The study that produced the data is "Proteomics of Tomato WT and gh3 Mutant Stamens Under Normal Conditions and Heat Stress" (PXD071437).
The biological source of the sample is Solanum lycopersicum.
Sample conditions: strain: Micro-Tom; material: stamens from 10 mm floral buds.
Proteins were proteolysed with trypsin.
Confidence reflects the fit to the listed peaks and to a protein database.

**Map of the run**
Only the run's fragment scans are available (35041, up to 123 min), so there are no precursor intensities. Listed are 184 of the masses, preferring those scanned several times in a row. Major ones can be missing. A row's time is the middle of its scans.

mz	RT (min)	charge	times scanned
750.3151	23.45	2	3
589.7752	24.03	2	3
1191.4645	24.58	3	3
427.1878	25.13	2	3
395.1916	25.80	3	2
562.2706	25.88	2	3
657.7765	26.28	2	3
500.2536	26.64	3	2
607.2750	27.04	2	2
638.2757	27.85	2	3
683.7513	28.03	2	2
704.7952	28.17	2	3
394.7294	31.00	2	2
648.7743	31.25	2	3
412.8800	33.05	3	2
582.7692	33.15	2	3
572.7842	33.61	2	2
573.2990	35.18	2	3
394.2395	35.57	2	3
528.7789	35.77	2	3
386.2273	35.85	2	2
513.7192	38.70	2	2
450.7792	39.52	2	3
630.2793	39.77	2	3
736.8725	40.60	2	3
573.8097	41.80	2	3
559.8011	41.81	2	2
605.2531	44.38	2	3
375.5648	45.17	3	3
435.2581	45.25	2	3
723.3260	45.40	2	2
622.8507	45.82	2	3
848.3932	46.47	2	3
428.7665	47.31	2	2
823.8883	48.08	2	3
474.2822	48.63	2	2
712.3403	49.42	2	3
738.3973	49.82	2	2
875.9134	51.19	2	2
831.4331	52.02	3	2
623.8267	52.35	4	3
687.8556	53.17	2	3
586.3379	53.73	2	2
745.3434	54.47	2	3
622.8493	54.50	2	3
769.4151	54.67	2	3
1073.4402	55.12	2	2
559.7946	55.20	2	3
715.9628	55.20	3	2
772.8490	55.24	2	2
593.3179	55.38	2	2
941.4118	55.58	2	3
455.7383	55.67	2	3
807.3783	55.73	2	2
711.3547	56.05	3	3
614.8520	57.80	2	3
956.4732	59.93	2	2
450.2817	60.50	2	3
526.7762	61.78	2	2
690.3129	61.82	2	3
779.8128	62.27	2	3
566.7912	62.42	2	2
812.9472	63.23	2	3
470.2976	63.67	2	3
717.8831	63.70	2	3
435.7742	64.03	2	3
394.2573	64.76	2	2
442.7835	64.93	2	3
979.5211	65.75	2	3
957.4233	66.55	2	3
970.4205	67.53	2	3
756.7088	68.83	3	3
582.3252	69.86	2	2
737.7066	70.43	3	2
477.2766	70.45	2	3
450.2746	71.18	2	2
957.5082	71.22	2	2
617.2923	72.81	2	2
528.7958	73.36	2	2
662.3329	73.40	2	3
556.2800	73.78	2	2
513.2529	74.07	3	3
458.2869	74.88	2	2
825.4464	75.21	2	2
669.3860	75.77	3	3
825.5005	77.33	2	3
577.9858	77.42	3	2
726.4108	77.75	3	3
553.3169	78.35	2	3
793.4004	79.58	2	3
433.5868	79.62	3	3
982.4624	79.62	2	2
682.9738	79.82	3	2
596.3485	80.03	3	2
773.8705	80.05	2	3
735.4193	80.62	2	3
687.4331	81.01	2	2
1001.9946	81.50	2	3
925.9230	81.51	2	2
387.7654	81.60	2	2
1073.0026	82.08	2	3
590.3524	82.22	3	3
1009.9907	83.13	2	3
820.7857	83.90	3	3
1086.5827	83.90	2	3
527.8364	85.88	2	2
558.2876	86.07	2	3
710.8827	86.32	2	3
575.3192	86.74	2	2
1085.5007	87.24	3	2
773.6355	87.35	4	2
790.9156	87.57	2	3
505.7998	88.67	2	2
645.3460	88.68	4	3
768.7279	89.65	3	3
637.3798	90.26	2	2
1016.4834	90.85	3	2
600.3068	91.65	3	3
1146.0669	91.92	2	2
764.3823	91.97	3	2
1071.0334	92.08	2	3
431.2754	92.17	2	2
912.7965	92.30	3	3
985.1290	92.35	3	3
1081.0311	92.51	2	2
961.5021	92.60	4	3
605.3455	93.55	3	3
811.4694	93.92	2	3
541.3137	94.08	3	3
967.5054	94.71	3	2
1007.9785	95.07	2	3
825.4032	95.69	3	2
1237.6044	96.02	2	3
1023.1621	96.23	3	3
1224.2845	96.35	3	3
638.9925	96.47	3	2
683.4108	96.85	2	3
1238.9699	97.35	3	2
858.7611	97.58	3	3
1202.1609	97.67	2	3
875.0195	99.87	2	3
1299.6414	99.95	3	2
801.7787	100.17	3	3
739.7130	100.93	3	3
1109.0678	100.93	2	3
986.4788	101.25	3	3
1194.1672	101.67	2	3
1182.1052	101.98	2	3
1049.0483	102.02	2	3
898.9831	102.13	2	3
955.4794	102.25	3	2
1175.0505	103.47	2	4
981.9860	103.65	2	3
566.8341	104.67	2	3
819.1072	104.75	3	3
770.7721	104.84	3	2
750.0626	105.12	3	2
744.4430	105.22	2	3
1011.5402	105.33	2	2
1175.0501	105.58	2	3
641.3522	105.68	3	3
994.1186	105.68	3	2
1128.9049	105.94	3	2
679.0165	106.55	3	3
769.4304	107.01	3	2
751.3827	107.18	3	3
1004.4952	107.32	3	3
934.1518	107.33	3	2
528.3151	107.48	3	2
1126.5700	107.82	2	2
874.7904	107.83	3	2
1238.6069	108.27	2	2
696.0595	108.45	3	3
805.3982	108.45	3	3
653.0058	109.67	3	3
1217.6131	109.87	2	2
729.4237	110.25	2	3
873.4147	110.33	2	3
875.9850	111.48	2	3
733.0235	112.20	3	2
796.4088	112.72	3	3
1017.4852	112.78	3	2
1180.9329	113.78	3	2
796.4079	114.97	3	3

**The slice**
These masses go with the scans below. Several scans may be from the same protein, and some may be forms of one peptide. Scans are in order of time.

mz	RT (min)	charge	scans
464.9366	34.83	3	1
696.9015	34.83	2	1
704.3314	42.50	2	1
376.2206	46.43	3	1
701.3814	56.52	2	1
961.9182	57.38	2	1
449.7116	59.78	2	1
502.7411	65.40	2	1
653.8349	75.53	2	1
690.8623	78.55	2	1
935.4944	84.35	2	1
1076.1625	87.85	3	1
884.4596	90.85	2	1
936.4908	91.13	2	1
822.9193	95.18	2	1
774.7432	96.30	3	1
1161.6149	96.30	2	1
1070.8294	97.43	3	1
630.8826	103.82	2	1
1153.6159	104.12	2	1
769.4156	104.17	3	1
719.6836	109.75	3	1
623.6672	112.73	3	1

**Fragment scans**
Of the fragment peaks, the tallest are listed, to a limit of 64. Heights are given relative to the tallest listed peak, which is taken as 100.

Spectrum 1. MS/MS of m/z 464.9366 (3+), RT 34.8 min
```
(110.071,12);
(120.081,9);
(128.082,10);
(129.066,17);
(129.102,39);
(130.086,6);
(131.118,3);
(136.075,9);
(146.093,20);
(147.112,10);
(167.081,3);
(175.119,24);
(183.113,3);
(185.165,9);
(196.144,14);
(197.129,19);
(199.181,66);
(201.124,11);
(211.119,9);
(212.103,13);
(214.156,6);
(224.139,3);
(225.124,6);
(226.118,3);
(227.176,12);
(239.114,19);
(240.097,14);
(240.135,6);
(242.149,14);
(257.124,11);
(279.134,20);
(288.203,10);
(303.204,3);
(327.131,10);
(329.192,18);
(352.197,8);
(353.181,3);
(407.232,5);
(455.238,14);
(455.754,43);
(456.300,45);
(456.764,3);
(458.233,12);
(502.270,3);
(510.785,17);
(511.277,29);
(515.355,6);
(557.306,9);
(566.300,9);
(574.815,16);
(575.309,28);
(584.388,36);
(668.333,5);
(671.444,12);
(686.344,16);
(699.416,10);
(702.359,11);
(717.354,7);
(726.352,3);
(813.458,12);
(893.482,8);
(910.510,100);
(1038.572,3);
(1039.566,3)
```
Shortlist:
1) IIQQPNDKPALR | confident, 99%
Matched peaks: 175.119 [y(1)], 199.181 [a(2)], 212.103 [internal PN], 214.156 [internal IQ-28], 226.118 [internal QP], 227.176 [b(2)], 242.149 [internal IQ], 257.124 [internal QQ], 288.203 [y(2)], 327.131 [internal PND], 407.232 [y(7)^2], 455.754 [y(8)^2], 510.785 [y(9)-18^2], 511.277 [y(9)-17^2], 574.815 [y(10)-18^2], 575.309 [y(10)-17^2], 584.388 [y(5)], 699.416 [y(6)], 813.458 [y(7)], 893.482 [y(8)-17], 910.510 [y(8)], 1038.572 [y(9)]

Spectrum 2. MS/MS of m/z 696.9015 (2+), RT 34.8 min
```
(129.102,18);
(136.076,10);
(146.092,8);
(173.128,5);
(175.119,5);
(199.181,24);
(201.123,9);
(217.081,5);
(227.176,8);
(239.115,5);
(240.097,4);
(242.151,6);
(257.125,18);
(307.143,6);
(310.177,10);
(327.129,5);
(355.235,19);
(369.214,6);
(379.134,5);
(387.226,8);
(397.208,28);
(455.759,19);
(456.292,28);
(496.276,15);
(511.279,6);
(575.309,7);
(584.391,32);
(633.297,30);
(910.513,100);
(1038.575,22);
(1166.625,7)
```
Same neutral mass as scan 1, in a different charge state and at about the same time. Recurring here: that scan's b(2), y(1), y(5), y(8), y(8)^2 and y(9).
Shortlist:
1) IIQQPNDKPALR | confident, 99%
Matched peaks: 175.119 [y(1)], 199.181 [a(2)], 227.176 [b(2)], 242.151 [internal IQ], 257.125 [internal QQ], 327.129 [internal PND], 355.235 [b(3)], 455.759 [y(8)^2], 456.292 [y(4)], 511.279 [y(9)-17^2], 575.309 [y(10)-17^2], 584.391 [y(5)], 910.513 [y(8)], 1038.575 [y(9)], 1166.625 [y(10)]

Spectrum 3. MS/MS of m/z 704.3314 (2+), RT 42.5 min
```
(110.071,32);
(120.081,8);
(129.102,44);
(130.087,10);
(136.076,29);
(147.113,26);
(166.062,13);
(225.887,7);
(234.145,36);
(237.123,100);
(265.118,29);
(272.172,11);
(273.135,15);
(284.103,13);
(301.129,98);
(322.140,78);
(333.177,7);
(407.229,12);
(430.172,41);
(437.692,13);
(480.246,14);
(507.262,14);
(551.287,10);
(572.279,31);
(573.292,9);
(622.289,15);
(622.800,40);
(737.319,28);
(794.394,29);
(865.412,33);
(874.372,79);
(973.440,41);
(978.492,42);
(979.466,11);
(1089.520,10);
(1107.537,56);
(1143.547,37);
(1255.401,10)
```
Shortlist:
1) TYGLVHDDC[Carbamidomethyl]ISK | confident, 99%
Matched peaks: 110.071 [imm H], 129.102 [y(1)-18], 130.087 [y(1)-17], 136.076 [imm Y], 147.113 [y(1)], 234.145 [y(2)], 237.123 [a(2)], 265.118 [b(2)], 322.140 [b(3)], 437.692 [y(7)^2], 507.262 [y(4)], 572.279 [y(10)^2], 622.289 [y(5)], 737.319 [y(6)], 874.372 [y(7)], 973.440 [y(8)], 1143.547 [y(10)]

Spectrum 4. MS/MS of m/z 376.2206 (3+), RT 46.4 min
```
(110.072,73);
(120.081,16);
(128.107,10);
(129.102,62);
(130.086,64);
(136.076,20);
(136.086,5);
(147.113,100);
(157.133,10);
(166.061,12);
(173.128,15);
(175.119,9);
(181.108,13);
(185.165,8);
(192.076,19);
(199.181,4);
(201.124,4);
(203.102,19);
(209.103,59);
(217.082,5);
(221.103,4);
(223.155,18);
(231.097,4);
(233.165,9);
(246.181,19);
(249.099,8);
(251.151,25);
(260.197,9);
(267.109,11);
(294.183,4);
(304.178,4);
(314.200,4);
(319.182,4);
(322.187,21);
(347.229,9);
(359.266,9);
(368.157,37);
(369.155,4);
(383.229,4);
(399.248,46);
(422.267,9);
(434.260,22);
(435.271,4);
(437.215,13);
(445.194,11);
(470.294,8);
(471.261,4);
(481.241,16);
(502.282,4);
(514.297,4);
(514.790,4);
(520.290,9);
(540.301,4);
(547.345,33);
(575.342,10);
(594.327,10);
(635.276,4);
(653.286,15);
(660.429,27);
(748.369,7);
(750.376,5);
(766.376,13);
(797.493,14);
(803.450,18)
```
Shortlist:
1) VTEHILSSIK | confident, 99%
Matched peaks: 110.072 [imm H], 129.102 [y(1)-18], 130.086 [y(1)-17], 147.113 [y(1)], 173.128 [a(2)], 201.124 [b(2)], 203.102 [internal TE-28], 223.155 [internal HI-28], 231.097 [internal TE], 249.099 [internal EH-18], 251.151 [internal HI], 260.197 [y(2)], 267.109 [internal EH], 347.229 [y(3)], 368.157 [internal TEH], 399.248 [y(7)^2], 434.260 [y(4)], 481.241 [internal TEHI], 514.297 [y(9)^2], 547.345 [y(5)], 660.429 [y(6)], 797.493 [y(7)]

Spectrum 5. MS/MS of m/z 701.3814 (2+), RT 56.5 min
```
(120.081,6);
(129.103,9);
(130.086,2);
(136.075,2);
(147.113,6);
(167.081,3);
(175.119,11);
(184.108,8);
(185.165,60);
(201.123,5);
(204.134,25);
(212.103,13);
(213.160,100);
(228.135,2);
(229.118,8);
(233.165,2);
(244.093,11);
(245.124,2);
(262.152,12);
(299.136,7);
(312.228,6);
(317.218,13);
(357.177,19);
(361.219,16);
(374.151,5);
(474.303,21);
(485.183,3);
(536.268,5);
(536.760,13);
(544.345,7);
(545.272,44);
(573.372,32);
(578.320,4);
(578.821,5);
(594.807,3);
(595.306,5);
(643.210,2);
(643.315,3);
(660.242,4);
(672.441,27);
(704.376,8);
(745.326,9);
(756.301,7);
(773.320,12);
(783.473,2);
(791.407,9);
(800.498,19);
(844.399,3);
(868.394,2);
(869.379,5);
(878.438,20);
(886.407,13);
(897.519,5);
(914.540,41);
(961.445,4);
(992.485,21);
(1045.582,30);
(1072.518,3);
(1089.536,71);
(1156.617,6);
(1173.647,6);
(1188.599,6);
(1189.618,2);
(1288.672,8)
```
Shortlist:
1) IDQMNQVVIVSR | confident, 99%
Matched peaks: 175.119 [y(1)], 201.123 [a(2)], 229.118 [b(2)], 245.124 [y(2)-17], 262.152 [y(2)], 312.228 [internal VVI], 357.177 [b(3)], 361.219 [y(3)], 374.151 [internal QMN], 474.303 [y(4)], 573.372 [y(5)], 578.320 [y(10)-18^2], 578.821 [y(10)-18^2 13C], 672.441 [y(6)], 783.473 [y(7)-17], 800.498 [y(7)], 897.519 [y(8)-17], 914.540 [y(8)], 1045.582 [y(9)], 1156.617 [y(10)-17], 1173.647 [y(10)], 1288.672 [y(11)]

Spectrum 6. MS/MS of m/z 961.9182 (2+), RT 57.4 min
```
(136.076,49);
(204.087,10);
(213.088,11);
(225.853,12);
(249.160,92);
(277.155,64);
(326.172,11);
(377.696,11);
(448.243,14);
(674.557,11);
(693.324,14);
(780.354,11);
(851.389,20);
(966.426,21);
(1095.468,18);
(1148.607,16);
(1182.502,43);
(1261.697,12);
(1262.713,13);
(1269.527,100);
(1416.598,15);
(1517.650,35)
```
Shortlist:
1) YLETFSSEDASNMTEAK | confident, 99%
Matched peaks: 136.076 [imm Y], 249.160 [a(2)], 277.155 [b(2)], 448.243 [y(4)], 693.324 [y(6)], 780.354 [y(7)], 851.389 [y(8)], 966.426 [y(9)], 1095.468 [y(10)], 1182.502 [y(11)], 1269.527 [y(12)], 1416.598 [y(13)], 1517.650 [y(14)]

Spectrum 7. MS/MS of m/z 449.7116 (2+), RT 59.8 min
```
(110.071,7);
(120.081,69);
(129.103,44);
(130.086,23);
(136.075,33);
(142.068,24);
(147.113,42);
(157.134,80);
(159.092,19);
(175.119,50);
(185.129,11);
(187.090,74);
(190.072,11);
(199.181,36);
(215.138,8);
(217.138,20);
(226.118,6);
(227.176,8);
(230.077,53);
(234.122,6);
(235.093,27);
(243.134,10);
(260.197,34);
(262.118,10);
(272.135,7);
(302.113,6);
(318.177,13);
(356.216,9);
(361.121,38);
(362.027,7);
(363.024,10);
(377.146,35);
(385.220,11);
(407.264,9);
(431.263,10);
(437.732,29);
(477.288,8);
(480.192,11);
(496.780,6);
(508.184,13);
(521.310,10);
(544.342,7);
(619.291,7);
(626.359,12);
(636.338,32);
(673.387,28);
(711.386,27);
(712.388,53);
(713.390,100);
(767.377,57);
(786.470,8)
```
Shortlist:
1) MMDNFLK | confident, 99%
Matched peaks: 120.081 [imm F], 129.103 [y(1)-18], 130.086 [y(1)-17], 147.113 [y(1)], 235.093 [a(2)], 260.197 [y(2)], 361.121 [internal MDN], 377.146 [internal DNF], 407.264 [y(3)], 508.184 [internal MDNF], 521.310 [y(4)], 636.338 [y(5)], 767.377 [y(6)]
Apparently also in the isolation window: ILELIGNK/2 at m/z 450.28, with 227.176 [b(2)], 318.177 [y(3)], 356.216 [b(3)], 431.263 [y(4)], 544.342 [y(5)], 673.387 [y(6)], 786.470 [y(7)]

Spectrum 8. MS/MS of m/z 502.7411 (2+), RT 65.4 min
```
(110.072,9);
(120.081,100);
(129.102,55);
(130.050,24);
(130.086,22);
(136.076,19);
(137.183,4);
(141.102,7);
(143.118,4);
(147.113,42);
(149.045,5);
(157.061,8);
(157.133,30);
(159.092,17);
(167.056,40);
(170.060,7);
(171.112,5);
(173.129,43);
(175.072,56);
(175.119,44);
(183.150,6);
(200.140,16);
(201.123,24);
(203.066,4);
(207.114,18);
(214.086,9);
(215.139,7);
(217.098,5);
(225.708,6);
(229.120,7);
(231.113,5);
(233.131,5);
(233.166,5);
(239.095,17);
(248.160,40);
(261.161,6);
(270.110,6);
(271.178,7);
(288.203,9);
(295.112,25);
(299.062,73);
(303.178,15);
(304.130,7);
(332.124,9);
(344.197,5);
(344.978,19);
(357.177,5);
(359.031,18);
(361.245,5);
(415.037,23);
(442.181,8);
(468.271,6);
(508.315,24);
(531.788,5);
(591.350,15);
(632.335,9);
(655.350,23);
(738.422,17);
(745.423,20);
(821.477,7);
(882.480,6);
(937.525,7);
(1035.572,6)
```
Shortlist:
1) DSFM[Oxidation]FLTK | confident, 99%
Matched peaks: 120.081 [imm F], 129.102 [y(1)-18], 130.086 [y(1)-17], 147.113 [y(1)], 175.072 [a(2)], 203.066 [b(2)], 248.160 [y(2)], 332.124 [b(3)-18], 361.245 [y(3)], 442.181 [internal FM[Oxidation]F], 508.315 [y(4)], 591.350 [y(5)-64], 655.350 [y(5)], 738.422 [y(6)-64]

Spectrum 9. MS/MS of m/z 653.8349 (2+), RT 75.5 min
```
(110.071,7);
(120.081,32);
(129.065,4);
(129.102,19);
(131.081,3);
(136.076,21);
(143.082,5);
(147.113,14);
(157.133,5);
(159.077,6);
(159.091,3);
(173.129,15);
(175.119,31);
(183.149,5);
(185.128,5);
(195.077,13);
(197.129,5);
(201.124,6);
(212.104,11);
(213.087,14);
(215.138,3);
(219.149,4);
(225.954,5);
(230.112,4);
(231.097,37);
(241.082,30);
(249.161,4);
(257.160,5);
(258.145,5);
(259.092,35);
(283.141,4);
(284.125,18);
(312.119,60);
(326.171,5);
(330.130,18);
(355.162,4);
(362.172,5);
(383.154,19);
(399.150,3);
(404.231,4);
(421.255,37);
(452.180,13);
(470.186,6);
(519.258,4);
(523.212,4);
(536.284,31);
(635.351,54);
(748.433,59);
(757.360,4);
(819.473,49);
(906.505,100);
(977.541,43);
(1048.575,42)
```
Shortlist:
1) EEAASAIVDFVR | confident, 99%
Matched peaks: 120.081 [imm F], 131.081 [internal AS-28], 143.082 [internal AA], 157.133 [internal AI-28], 159.077 [internal AS], 175.119 [y(1)], 185.128 [internal AI], 212.104 [internal AAS-18], 230.112 [internal AAS], 231.097 [a(2)], 241.082 [b(2)-18], 257.160 [y(2)-17], 259.092 [b(2)], 312.119 [b(3)-18], 330.130 [b(3)], 362.172 [internal VDF], 383.154 [b(4)-18], 404.231 [y(3)-17], 421.255 [y(3)], 470.186 [b(5)-18], 519.258 [y(4)-17], 536.284 [y(4)], 635.351 [y(5)], 748.433 [y(6)], 819.473 [y(7)], 906.505 [y(8)], 977.541 [y(9)], 1048.575 [y(10)]

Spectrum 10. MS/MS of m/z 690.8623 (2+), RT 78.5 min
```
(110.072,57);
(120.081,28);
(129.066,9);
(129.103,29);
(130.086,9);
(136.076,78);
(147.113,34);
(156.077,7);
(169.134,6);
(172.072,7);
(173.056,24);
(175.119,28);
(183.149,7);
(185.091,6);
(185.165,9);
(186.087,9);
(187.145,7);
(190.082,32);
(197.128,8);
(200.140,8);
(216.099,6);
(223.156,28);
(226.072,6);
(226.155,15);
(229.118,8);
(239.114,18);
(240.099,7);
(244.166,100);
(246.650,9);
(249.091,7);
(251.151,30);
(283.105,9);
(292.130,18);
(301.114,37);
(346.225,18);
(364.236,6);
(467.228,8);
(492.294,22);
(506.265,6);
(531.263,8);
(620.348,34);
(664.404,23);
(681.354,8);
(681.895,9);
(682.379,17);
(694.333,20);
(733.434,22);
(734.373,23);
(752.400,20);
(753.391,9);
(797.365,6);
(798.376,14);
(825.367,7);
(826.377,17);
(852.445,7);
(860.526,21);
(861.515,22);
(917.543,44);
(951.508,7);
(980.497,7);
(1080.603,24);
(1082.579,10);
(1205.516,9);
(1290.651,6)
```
Shortlist:
1) DGQYGPVYQLLK | confident, 99%
Matched peaks: 129.103 [y(1)-18], 130.086 [y(1)-17], 136.076 [imm Y], 147.113 [y(1)], 173.056 [b(2)], 283.105 [b(3)-18], 301.114 [b(3)], 664.404 [y(5)], 860.526 [y(7)], 917.543 [y(8)], 1080.603 [y(9)]

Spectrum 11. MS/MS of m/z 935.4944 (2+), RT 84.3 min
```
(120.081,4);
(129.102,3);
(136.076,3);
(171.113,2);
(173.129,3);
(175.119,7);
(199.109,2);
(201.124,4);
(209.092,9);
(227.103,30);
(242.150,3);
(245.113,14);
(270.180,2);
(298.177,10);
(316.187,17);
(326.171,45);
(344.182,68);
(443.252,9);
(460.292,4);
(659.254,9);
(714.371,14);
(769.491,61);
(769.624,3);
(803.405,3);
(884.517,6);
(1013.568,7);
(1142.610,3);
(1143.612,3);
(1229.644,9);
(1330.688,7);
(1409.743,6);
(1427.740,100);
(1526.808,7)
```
Shortlist:
1) [Acetyl]-TTVVPTSEEDPVLSVVR | confident, 99%
Matched peaks: 171.113 [internal PT-28], 173.129 [internal TV-28], 175.119 [y(1)], 199.109 [internal PT], 201.124 [internal TV], 227.103 [b(2)-18], 245.113 [b(2)], 298.177 [internal VPT], 316.187 [a(3)], 326.171 [b(3)-18], 344.182 [b(3)], 443.252 [b(4)], 460.292 [y(4)], 659.254 [internal PTSEED], 714.371 [y(13)^2], 769.491 [y(7)], 884.517 [y(8)], 1013.568 [y(9)], 1142.610 [y(10)], 1143.612 [y(10) 13C], 1229.644 [y(11)], 1330.688 [y(12)], 1409.743 [y(13)-18], 1427.740 [y(13)], 1526.808 [y(14)]

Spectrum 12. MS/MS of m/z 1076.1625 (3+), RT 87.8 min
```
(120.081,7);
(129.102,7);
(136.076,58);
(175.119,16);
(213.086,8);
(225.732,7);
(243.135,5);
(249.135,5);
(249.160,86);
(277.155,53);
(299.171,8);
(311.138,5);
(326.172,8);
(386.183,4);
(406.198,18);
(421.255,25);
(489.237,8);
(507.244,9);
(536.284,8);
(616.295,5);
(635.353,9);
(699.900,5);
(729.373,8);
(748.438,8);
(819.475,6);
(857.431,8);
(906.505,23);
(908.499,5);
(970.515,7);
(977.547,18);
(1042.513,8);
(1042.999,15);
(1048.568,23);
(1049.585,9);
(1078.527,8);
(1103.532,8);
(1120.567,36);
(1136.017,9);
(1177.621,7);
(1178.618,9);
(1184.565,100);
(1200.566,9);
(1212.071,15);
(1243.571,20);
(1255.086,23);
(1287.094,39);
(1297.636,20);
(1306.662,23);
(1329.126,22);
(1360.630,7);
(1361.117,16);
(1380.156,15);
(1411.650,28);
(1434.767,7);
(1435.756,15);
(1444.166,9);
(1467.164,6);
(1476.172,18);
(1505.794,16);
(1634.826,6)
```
Against scan 9, this peptide measures about 1919.81 Da heavier. Shared peaks include that scan's y(3), y(4), y(5), y(6), y(7), y(8), y(9) and y(10).
Shortlist:
1) YLETFSSEDASNM[Oxidation]TEAKEEAASAIVDFVR | confident, 99%
Matched peaks: 120.081 [imm F], 136.076 [imm Y], 175.119 [y(1)], 243.135 [internal LE], 249.160 [a(2)], 277.155 [b(2)], 406.198 [b(3)], 421.255 [y(3)], 489.237 [b(4)-18], 507.244 [b(4)], 536.284 [y(4)], 635.353 [y(5)], 748.438 [y(6)], 819.475 [y(7)], 906.505 [y(8)], 977.547 [y(9)], 1042.513 [y(19)^2], 1048.568 [y(10)], 1177.621 [y(11)], 1178.618 [y(11) 13C], 1243.571 [y(23)^2], 1255.086 [y(24)-64^2], 1287.094 [y(24)^2], 1306.662 [y(12)], 1360.630 [y(25)^2], 1434.767 [y(13)], 1467.164 [y(27)-17^2], 1505.794 [y(14)], 1634.826 [y(15)]

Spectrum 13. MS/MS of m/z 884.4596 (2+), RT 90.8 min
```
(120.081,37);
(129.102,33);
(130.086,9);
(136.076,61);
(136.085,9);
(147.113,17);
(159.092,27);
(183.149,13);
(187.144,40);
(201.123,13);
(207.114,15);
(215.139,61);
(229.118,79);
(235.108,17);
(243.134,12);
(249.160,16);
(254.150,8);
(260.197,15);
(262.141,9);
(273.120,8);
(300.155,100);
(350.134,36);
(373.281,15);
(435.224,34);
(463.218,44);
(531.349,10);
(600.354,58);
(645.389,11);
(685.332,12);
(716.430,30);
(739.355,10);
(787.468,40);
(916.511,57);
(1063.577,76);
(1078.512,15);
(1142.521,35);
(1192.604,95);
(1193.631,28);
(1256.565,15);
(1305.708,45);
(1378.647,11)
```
Shortlist:
1) LDAYLEFEAANSALLK | confident, 99%
Matched peaks: 120.081 [imm F], 129.102 [y(1)-18], 130.086 [y(1)-17], 136.076 [imm Y], 147.113 [y(1)], 201.123 [a(2)], 207.114 [internal AY-28], 215.139 [internal LE-28], 229.118 [b(2)], 235.108 [internal AY], 243.134 [internal LE], 260.197 [y(2)], 273.120 [internal ANS], 300.155 [b(3)], 350.134 [internal DAY], 373.281 [y(3)], 435.224 [a(4)], 463.218 [b(4)], 531.349 [y(5)], 645.389 [y(6)], 716.430 [y(7)], 787.468 [y(8)], 916.511 [y(9)], 1063.577 [y(10)], 1305.708 [y(12)]

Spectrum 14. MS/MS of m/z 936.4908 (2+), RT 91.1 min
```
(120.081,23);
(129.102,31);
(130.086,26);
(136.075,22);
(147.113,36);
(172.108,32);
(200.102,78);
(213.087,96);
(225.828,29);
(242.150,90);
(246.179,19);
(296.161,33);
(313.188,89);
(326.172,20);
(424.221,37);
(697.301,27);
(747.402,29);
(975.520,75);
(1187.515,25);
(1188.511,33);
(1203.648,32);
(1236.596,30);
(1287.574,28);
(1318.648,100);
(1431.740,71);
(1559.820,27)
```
Shortlist:
1) QALQIDDIEVESWVVK | confident, 99%
Matched peaks: 129.102 [y(1)-18], 130.086 [y(1)-17], 147.113 [y(1)], 172.108 [a(2)], 200.102 [b(2)], 242.150 [internal LQ], 246.179 [y(2)], 296.161 [b(3)-17], 313.188 [b(3)], 424.221 [b(4)-17], 747.402 [y(6)], 975.520 [y(8)], 1203.648 [y(10)], 1236.596 [b(11)-18], 1318.648 [y(11)], 1431.740 [y(12)], 1559.820 [y(13)]

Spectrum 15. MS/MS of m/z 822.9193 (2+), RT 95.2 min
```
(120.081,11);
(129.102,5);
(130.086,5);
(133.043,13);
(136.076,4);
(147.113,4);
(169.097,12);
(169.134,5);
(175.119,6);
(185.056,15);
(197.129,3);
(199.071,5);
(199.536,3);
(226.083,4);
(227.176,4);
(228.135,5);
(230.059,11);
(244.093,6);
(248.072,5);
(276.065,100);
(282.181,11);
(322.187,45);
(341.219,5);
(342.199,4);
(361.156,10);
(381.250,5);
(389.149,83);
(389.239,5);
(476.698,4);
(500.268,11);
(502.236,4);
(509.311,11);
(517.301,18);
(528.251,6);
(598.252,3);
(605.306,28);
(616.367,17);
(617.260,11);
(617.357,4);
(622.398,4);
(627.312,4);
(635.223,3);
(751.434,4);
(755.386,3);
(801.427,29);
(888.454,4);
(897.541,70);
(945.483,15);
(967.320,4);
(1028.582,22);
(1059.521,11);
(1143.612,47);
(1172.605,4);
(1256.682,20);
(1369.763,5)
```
Shortlist:
1) C[Carbamidomethyl]DLLDMPAIVQLEK | confident, 99%
Matched peaks: 129.102 [y(1)-18], 130.086 [y(1)-17], 133.043 [a(1)], 147.113 [y(1)], 169.097 [internal PA], 227.176 [internal LL], 228.135 [internal VQ], 248.072 [a(2)], 276.065 [b(2)], 282.181 [internal PAI], 341.219 [internal IVQ], 361.156 [a(3)], 381.250 [internal PAIV], 389.149 [b(3)], 389.239 [y(3)], 500.268 [y(4)-17], 502.236 [b(4)], 509.311 [internal PAIVQ], 517.301 [y(4)], 616.367 [y(5)], 617.260 [b(5)], 897.541 [y(8)], 1028.582 [y(9)], 1143.612 [y(10)], 1256.682 [y(11)]

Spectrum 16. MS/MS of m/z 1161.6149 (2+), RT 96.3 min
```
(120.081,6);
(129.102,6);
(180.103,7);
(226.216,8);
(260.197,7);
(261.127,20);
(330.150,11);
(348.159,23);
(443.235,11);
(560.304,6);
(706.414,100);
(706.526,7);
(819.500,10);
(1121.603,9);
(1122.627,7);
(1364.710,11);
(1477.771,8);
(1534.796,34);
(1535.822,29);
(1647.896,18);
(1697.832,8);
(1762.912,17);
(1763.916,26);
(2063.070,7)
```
Shortlist:
1) LM[Oxidation]SLVDLGLNESSQIPYSVIK | confident, 99%
Matched peaks: 129.102 [y(1)-18], 260.197 [y(2)], 261.127 [b(2)], 330.150 [b(3)-18], 348.159 [b(3)], 443.235 [b(4)-18], 560.304 [b(5)], 706.414 [y(6)], 819.500 [y(7)], 1121.603 [y(10)], 1364.710 [y(12)], 1477.771 [y(13)], 1534.796 [y(14)], 1647.896 [y(15)], 1762.912 [y(16)], 1763.916 [y(16) 13C], 2063.070 [b(19)]

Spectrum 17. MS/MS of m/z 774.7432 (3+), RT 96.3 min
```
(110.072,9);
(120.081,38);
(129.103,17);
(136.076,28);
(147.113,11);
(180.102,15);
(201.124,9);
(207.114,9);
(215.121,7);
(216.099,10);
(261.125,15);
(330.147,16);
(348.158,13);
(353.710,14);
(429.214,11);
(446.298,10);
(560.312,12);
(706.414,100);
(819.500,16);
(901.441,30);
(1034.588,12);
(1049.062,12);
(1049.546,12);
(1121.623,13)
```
The same neutral mass as scan 16, at another charge and at about the same time. The peaks in common include that scan's b(2), b(3), b(5), y(6), y(7) and y(10).
Shortlist:
1) LM[Oxidation]SLVDLGLNESSQIPYSVIK | probable, 90%
Matched peaks: 129.103 [y(1)-18], 136.076 [imm Y], 147.113 [y(1)], 201.124 [internal SL], 216.099 [internal SQ], 261.125 [b(2)], 330.147 [b(3)-18], 348.158 [b(3)], 353.710 [y(6)^2], 446.298 [y(4)], 560.312 [b(5)], 706.414 [y(6)], 819.500 [y(7)], 1034.588 [y(9)], 1121.623 [y(10)]

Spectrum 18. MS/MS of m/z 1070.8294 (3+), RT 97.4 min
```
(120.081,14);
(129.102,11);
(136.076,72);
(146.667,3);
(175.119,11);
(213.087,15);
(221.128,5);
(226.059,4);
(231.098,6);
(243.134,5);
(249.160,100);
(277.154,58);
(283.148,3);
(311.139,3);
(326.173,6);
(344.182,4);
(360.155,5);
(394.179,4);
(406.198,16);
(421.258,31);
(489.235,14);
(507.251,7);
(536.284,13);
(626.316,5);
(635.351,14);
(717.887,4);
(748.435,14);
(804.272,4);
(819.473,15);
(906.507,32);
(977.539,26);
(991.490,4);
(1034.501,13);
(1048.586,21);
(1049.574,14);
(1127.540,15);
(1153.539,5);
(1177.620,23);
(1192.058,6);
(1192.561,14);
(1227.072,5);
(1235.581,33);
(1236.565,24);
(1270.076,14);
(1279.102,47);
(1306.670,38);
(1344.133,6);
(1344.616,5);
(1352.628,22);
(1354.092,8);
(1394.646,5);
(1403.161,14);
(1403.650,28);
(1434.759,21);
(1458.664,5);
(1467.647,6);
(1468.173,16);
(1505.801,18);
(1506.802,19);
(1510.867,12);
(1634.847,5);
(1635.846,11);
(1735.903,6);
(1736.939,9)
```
Against scan 12, this peptide measures about 16.00 Da lighter. The peaks in common include scan 12's y(8), y(9), y(10), y(11), y(12), y(13), y(14) and y(15). Moved by the same mass, divided by the ion's charge: that scan's y(19)^2 to 1034.501, y(23)^2 to 1235.581, y(24)^2 to 1279.102, y(25)^2 to 1352.628.
Shortlist:
1) YLETFSSEDASNMTEAKEEAASAIVDFVR | confident, 99%
Matched peaks: 120.081 [imm F], 136.076 [imm Y], 175.119 [y(1)], 213.087 [internal ET-18], 231.098 [internal ET], 243.134 [internal LE], 249.160 [a(2)], 277.154 [b(2)], 326.173 [internal LET-18], 344.182 [internal LET], 406.198 [b(3)], 421.258 [y(3)], 489.235 [b(4)-18], 507.251 [b(4)], 536.284 [y(4)], 635.351 [y(5)], 717.887 [y(13)^2], 748.435 [y(6)], 819.473 [y(7)], 906.507 [y(8)], 977.539 [y(9)], 1034.501 [y(19)^2], 1048.586 [y(10)], 1127.540 [y(21)^2], 1177.620 [y(11)], 1192.058 [y(22)^2], 1192.561 [y(22)^2 13C], 1227.072 [y(23)-17^2], 1235.581 [y(23)^2], 1270.076 [y(24)-18^2], 1279.102 [y(24)^2], 1306.670 [y(12)], 1344.133 [y(25)-17^2], 1352.628 [y(25)^2], 1394.646 [y(26)-17^2], 1403.161 [y(26)^2], 1403.650 [y(26)^2 13C], 1434.759 [y(13)], 1458.664 [y(27)-18^2], 1467.647 [y(27)^2], 1505.801 [y(14)], 1506.802 [y(14) 13C], 1634.847 [y(15)], 1735.903 [y(16)]

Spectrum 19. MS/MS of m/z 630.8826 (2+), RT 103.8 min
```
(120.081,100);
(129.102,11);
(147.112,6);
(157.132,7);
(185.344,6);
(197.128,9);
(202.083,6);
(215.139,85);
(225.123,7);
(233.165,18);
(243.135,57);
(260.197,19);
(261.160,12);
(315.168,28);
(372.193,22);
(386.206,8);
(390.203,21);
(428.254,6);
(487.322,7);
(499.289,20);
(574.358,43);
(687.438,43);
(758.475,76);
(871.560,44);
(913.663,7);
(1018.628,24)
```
Shortlist:
1) ELFLAISNILK | confident, 99%
Matched peaks: 120.081 [imm F], 129.102 [y(1)-18], 147.112 [y(1)], 202.083 [internal SN], 215.139 [a(2)], 225.123 [b(2)-18], 233.165 [internal LF-28], 243.135 [b(2)], 260.197 [y(2)], 261.160 [internal LF], 315.168 [internal ISN], 372.193 [b(3)-18], 386.206 [internal AISN], 390.203 [b(3)], 487.322 [y(4)], 574.358 [y(5)], 687.438 [y(6)], 758.475 [y(7)], 871.560 [y(8)], 1018.628 [y(9)]

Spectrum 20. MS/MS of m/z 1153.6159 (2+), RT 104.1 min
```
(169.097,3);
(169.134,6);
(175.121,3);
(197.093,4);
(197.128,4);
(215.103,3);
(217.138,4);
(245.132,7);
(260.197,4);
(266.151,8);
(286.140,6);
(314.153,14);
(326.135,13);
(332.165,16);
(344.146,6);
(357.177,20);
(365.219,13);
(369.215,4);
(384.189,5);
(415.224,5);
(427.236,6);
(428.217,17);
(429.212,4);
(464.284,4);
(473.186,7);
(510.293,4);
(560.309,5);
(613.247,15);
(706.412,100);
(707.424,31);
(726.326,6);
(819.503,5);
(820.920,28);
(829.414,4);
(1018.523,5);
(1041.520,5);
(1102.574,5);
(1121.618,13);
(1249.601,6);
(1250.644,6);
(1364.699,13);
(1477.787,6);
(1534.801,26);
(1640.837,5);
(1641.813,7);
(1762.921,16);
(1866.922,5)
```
Against scan 17, this peptide measures about 15.99 Da lighter. Shared peaks include scan 17's y(6), y(7) and y(10). Shifted by that mass: that scan's b(2) to 245.132, b(3) to 332.165.
Shortlist:
1) LMSLVDLGLNESSQIPYSVIK | confident, 99%
Matched peaks: 215.103 [internal VD], 217.138 [a(2)], 245.132 [b(2)], 260.197 [y(2)], 286.140 [internal DLG], 314.153 [b(3)-18], 332.165 [b(3)], 357.177 [internal LNE], 427.236 [b(4)-18], 560.309 [internal PYSVI], 706.412 [y(6)], 819.503 [y(7)], 1121.618 [y(10)], 1250.644 [y(11)], 1364.699 [y(12)], 1477.787 [y(13)], 1534.801 [y(14)], 1762.921 [y(16)]

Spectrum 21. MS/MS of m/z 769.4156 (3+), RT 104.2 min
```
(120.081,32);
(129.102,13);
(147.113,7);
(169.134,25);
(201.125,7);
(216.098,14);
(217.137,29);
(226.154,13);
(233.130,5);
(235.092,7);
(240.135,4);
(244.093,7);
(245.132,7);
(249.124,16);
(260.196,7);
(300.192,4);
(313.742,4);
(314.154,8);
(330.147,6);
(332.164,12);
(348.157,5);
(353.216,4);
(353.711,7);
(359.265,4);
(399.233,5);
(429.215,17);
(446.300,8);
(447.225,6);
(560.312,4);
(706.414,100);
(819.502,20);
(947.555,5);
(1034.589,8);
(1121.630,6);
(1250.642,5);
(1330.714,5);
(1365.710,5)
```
Same neutral mass as scan 20, at another charge and at about the same time. Recurring here: scan 20's b(2), b(3), y(2), y(6), y(7) and y(10).
Shortlist:
1) LMSLVDLGLNESSQIPYSVIK | confident, 99%
Matched peaks: 129.102 [y(1)-18], 147.113 [y(1)], 201.125 [internal SL], 216.098 [internal SQ], 217.137 [a(2)], 244.093 [internal NE], 245.132 [b(2)], 260.196 [y(2)], 300.192 [internal SLV], 314.154 [b(3)-18], 330.147 [internal PYS-18], 332.164 [b(3)], 348.157 [internal PYS], 353.711 [y(6)^2], 359.265 [y(3)], 446.300 [y(4)], 447.225 [internal PYSV], 706.414 [y(6)], 819.502 [y(7)], 947.555 [y(8)], 1034.589 [y(9)], 1121.630 [y(10)]

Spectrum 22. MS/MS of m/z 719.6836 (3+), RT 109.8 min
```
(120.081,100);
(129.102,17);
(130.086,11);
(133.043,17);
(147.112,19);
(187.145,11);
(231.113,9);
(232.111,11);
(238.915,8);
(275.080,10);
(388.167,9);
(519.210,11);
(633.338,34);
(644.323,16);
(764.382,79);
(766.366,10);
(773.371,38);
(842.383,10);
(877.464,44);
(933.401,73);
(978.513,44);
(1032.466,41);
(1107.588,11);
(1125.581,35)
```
Shortlist:
1) ASEKDLEC[Carbamidomethyl]VFTIMC[Carbamidomethyl]NLVK | confident, 99%
Matched peaks: 120.081 [imm F], 129.102 [y(1)-18], 130.086 [y(1)-17], 133.043 [imm C(cam)], 147.112 [y(1)], 275.080 [internal C[Carbamidomethyl]N], 388.167 [internal C[Carbamidomethyl]NL], 519.210 [internal IMC[Carbamidomethyl]N], 633.338 [y(5)], 644.323 [b(6)], 764.382 [y(6)], 773.371 [b(7)], 877.464 [y(7)], 933.401 [b(8)], 978.513 [y(8)], 1032.466 [b(9)], 1125.581 [y(9)]

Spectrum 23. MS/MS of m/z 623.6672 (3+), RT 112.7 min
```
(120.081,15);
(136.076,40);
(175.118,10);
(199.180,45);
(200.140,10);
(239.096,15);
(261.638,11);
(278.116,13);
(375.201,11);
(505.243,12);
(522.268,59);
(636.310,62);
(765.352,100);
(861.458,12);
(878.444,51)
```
Shortlist:
1) ILFNLYNLLENPYSR | probable, 90%
Matched peaks: 120.081 [imm F], 136.076 [imm Y], 175.118 [y(1)], 199.180 [a(2)], 261.638 [y(4)^2], 278.116 [internal YN], 375.201 [internal LFN], 505.243 [y(4)-17], 522.268 [y(4)], 636.310 [y(5)], 765.352 [y(6)], 861.458 [b(7)-17], 878.444 [y(7)]

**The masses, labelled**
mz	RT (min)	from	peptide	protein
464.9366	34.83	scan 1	IIQQPNDKPALR	Eukaryotic translation initiation factor 3 subunit M (A0A3Q7F9C8)
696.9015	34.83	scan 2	IIQQPNDKPALR	Eukaryotic translation initiation factor 3 subunit M (A0A3Q7F9C8)
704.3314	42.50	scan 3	TYGLVHDDC[Carbamidomethyl]ISK	Eukaryotic translation initiation factor 3 subunit M (A0A3Q7F9C8)
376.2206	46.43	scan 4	VTEHILSSIK	Eukaryotic translation initiation factor 3 subunit M (A0A3Q7F9C8)
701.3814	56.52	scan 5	IDQMNQVVIVSR	Eukaryotic translation initiation factor 3 subunit M (A0A3Q7F9C8)
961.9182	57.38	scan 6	YLETFSSEDASNMTEAK	Eukaryotic translation initiation factor 3 subunit M (A0A3Q7F9C8)
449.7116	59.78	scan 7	MMDNFLK	Eukaryotic translation initiation factor 3 subunit M (A0A3Q7F9C8)
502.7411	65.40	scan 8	DSFM[Oxidation]FLTK	Eukaryotic translation initiation factor 3 subunit M (A0A3Q7F9C8)
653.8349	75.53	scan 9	EEAASAIVDFVR	Eukaryotic translation initiation factor 3 subunit M (A0A3Q7F9C8)
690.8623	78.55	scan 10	DGQYGPVYQLLK	Eukaryotic translation initiation factor 3 subunit M (A0A3Q7F9C8)
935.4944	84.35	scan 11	[Acetyl]-TTVVPTSEEDPVLSVVR	Eukaryotic translation initiation factor 3 subunit M (A0A3Q7F9C8)
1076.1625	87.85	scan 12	YLETFSSEDASNM[Oxidation]TEAKEEAASAIVDFVR	Eukaryotic translation initiation factor 3 subunit M (A0A3Q7F9C8)
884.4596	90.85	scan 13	LDAYLEFEAANSALLK	Eukaryotic translation initiation factor 3 subunit M (A0A3Q7F9C8)
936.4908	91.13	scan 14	QALQIDDIEVESWVVK	Eukaryotic translation initiation factor 3 subunit M (A0A3Q7F9C8)
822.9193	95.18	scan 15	C[Carbamidomethyl]DLLDMPAIVQLEK	Eukaryotic translation initiation factor 3 subunit M (A0A3Q7F9C8)
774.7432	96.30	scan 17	LM[Oxidation]SLVDLGLNESSQIPYSVIK	Eukaryotic translation initiation factor 3 subunit M (A0A3Q7F9C8)
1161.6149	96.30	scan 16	LM[Oxidation]SLVDLGLNESSQIPYSVIK	Eukaryotic translation initiation factor 3 subunit M (A0A3Q7F9C8)
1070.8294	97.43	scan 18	YLETFSSEDASNMTEAKEEAASAIVDFVR	Eukaryotic translation initiation factor 3 subunit M (A0A3Q7F9C8)
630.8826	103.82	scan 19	ELFLAISNILK	Eukaryotic translation initiation factor 3 subunit M (A0A3Q7F9C8)
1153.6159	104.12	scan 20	LMSLVDLGLNESSQIPYSVIK	Eukaryotic translation initiation factor 3 subunit M (A0A3Q7F9C8)
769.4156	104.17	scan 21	LMSLVDLGLNESSQIPYSVIK	Eukaryotic translation initiation factor 3 subunit M (A0A3Q7F9C8)
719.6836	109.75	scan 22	ASEKDLEC[Carbamidomethyl]VFTIMC[Carbamidomethyl]NLVK	Eukaryotic translation initiation factor 3 subunit M (A0A3Q7F9C8)
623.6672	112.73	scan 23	ILFNLYNLLENPYSR	Eukaryotic translation initiation factor 3 subunit M (A0A3Q7F9C8)

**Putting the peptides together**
- Scans 1, 2, 3, 4, 5, 6, 7, 8, 9, 10, 11, 12, 13, 14, 15, 16, 17, 18, 19, 20, 21, 22 and 23: 18 peptides of Eukaryotic translation initiation factor 3 subunit M (LOC101255548, A0A3Q7F9C8). These scans cover residues 2-18, 71-88, 107-118, 121-135, 151-167, 178-188, 196-232, 239-264, 271-298, 301-337 and 348-359 of its 410 residues.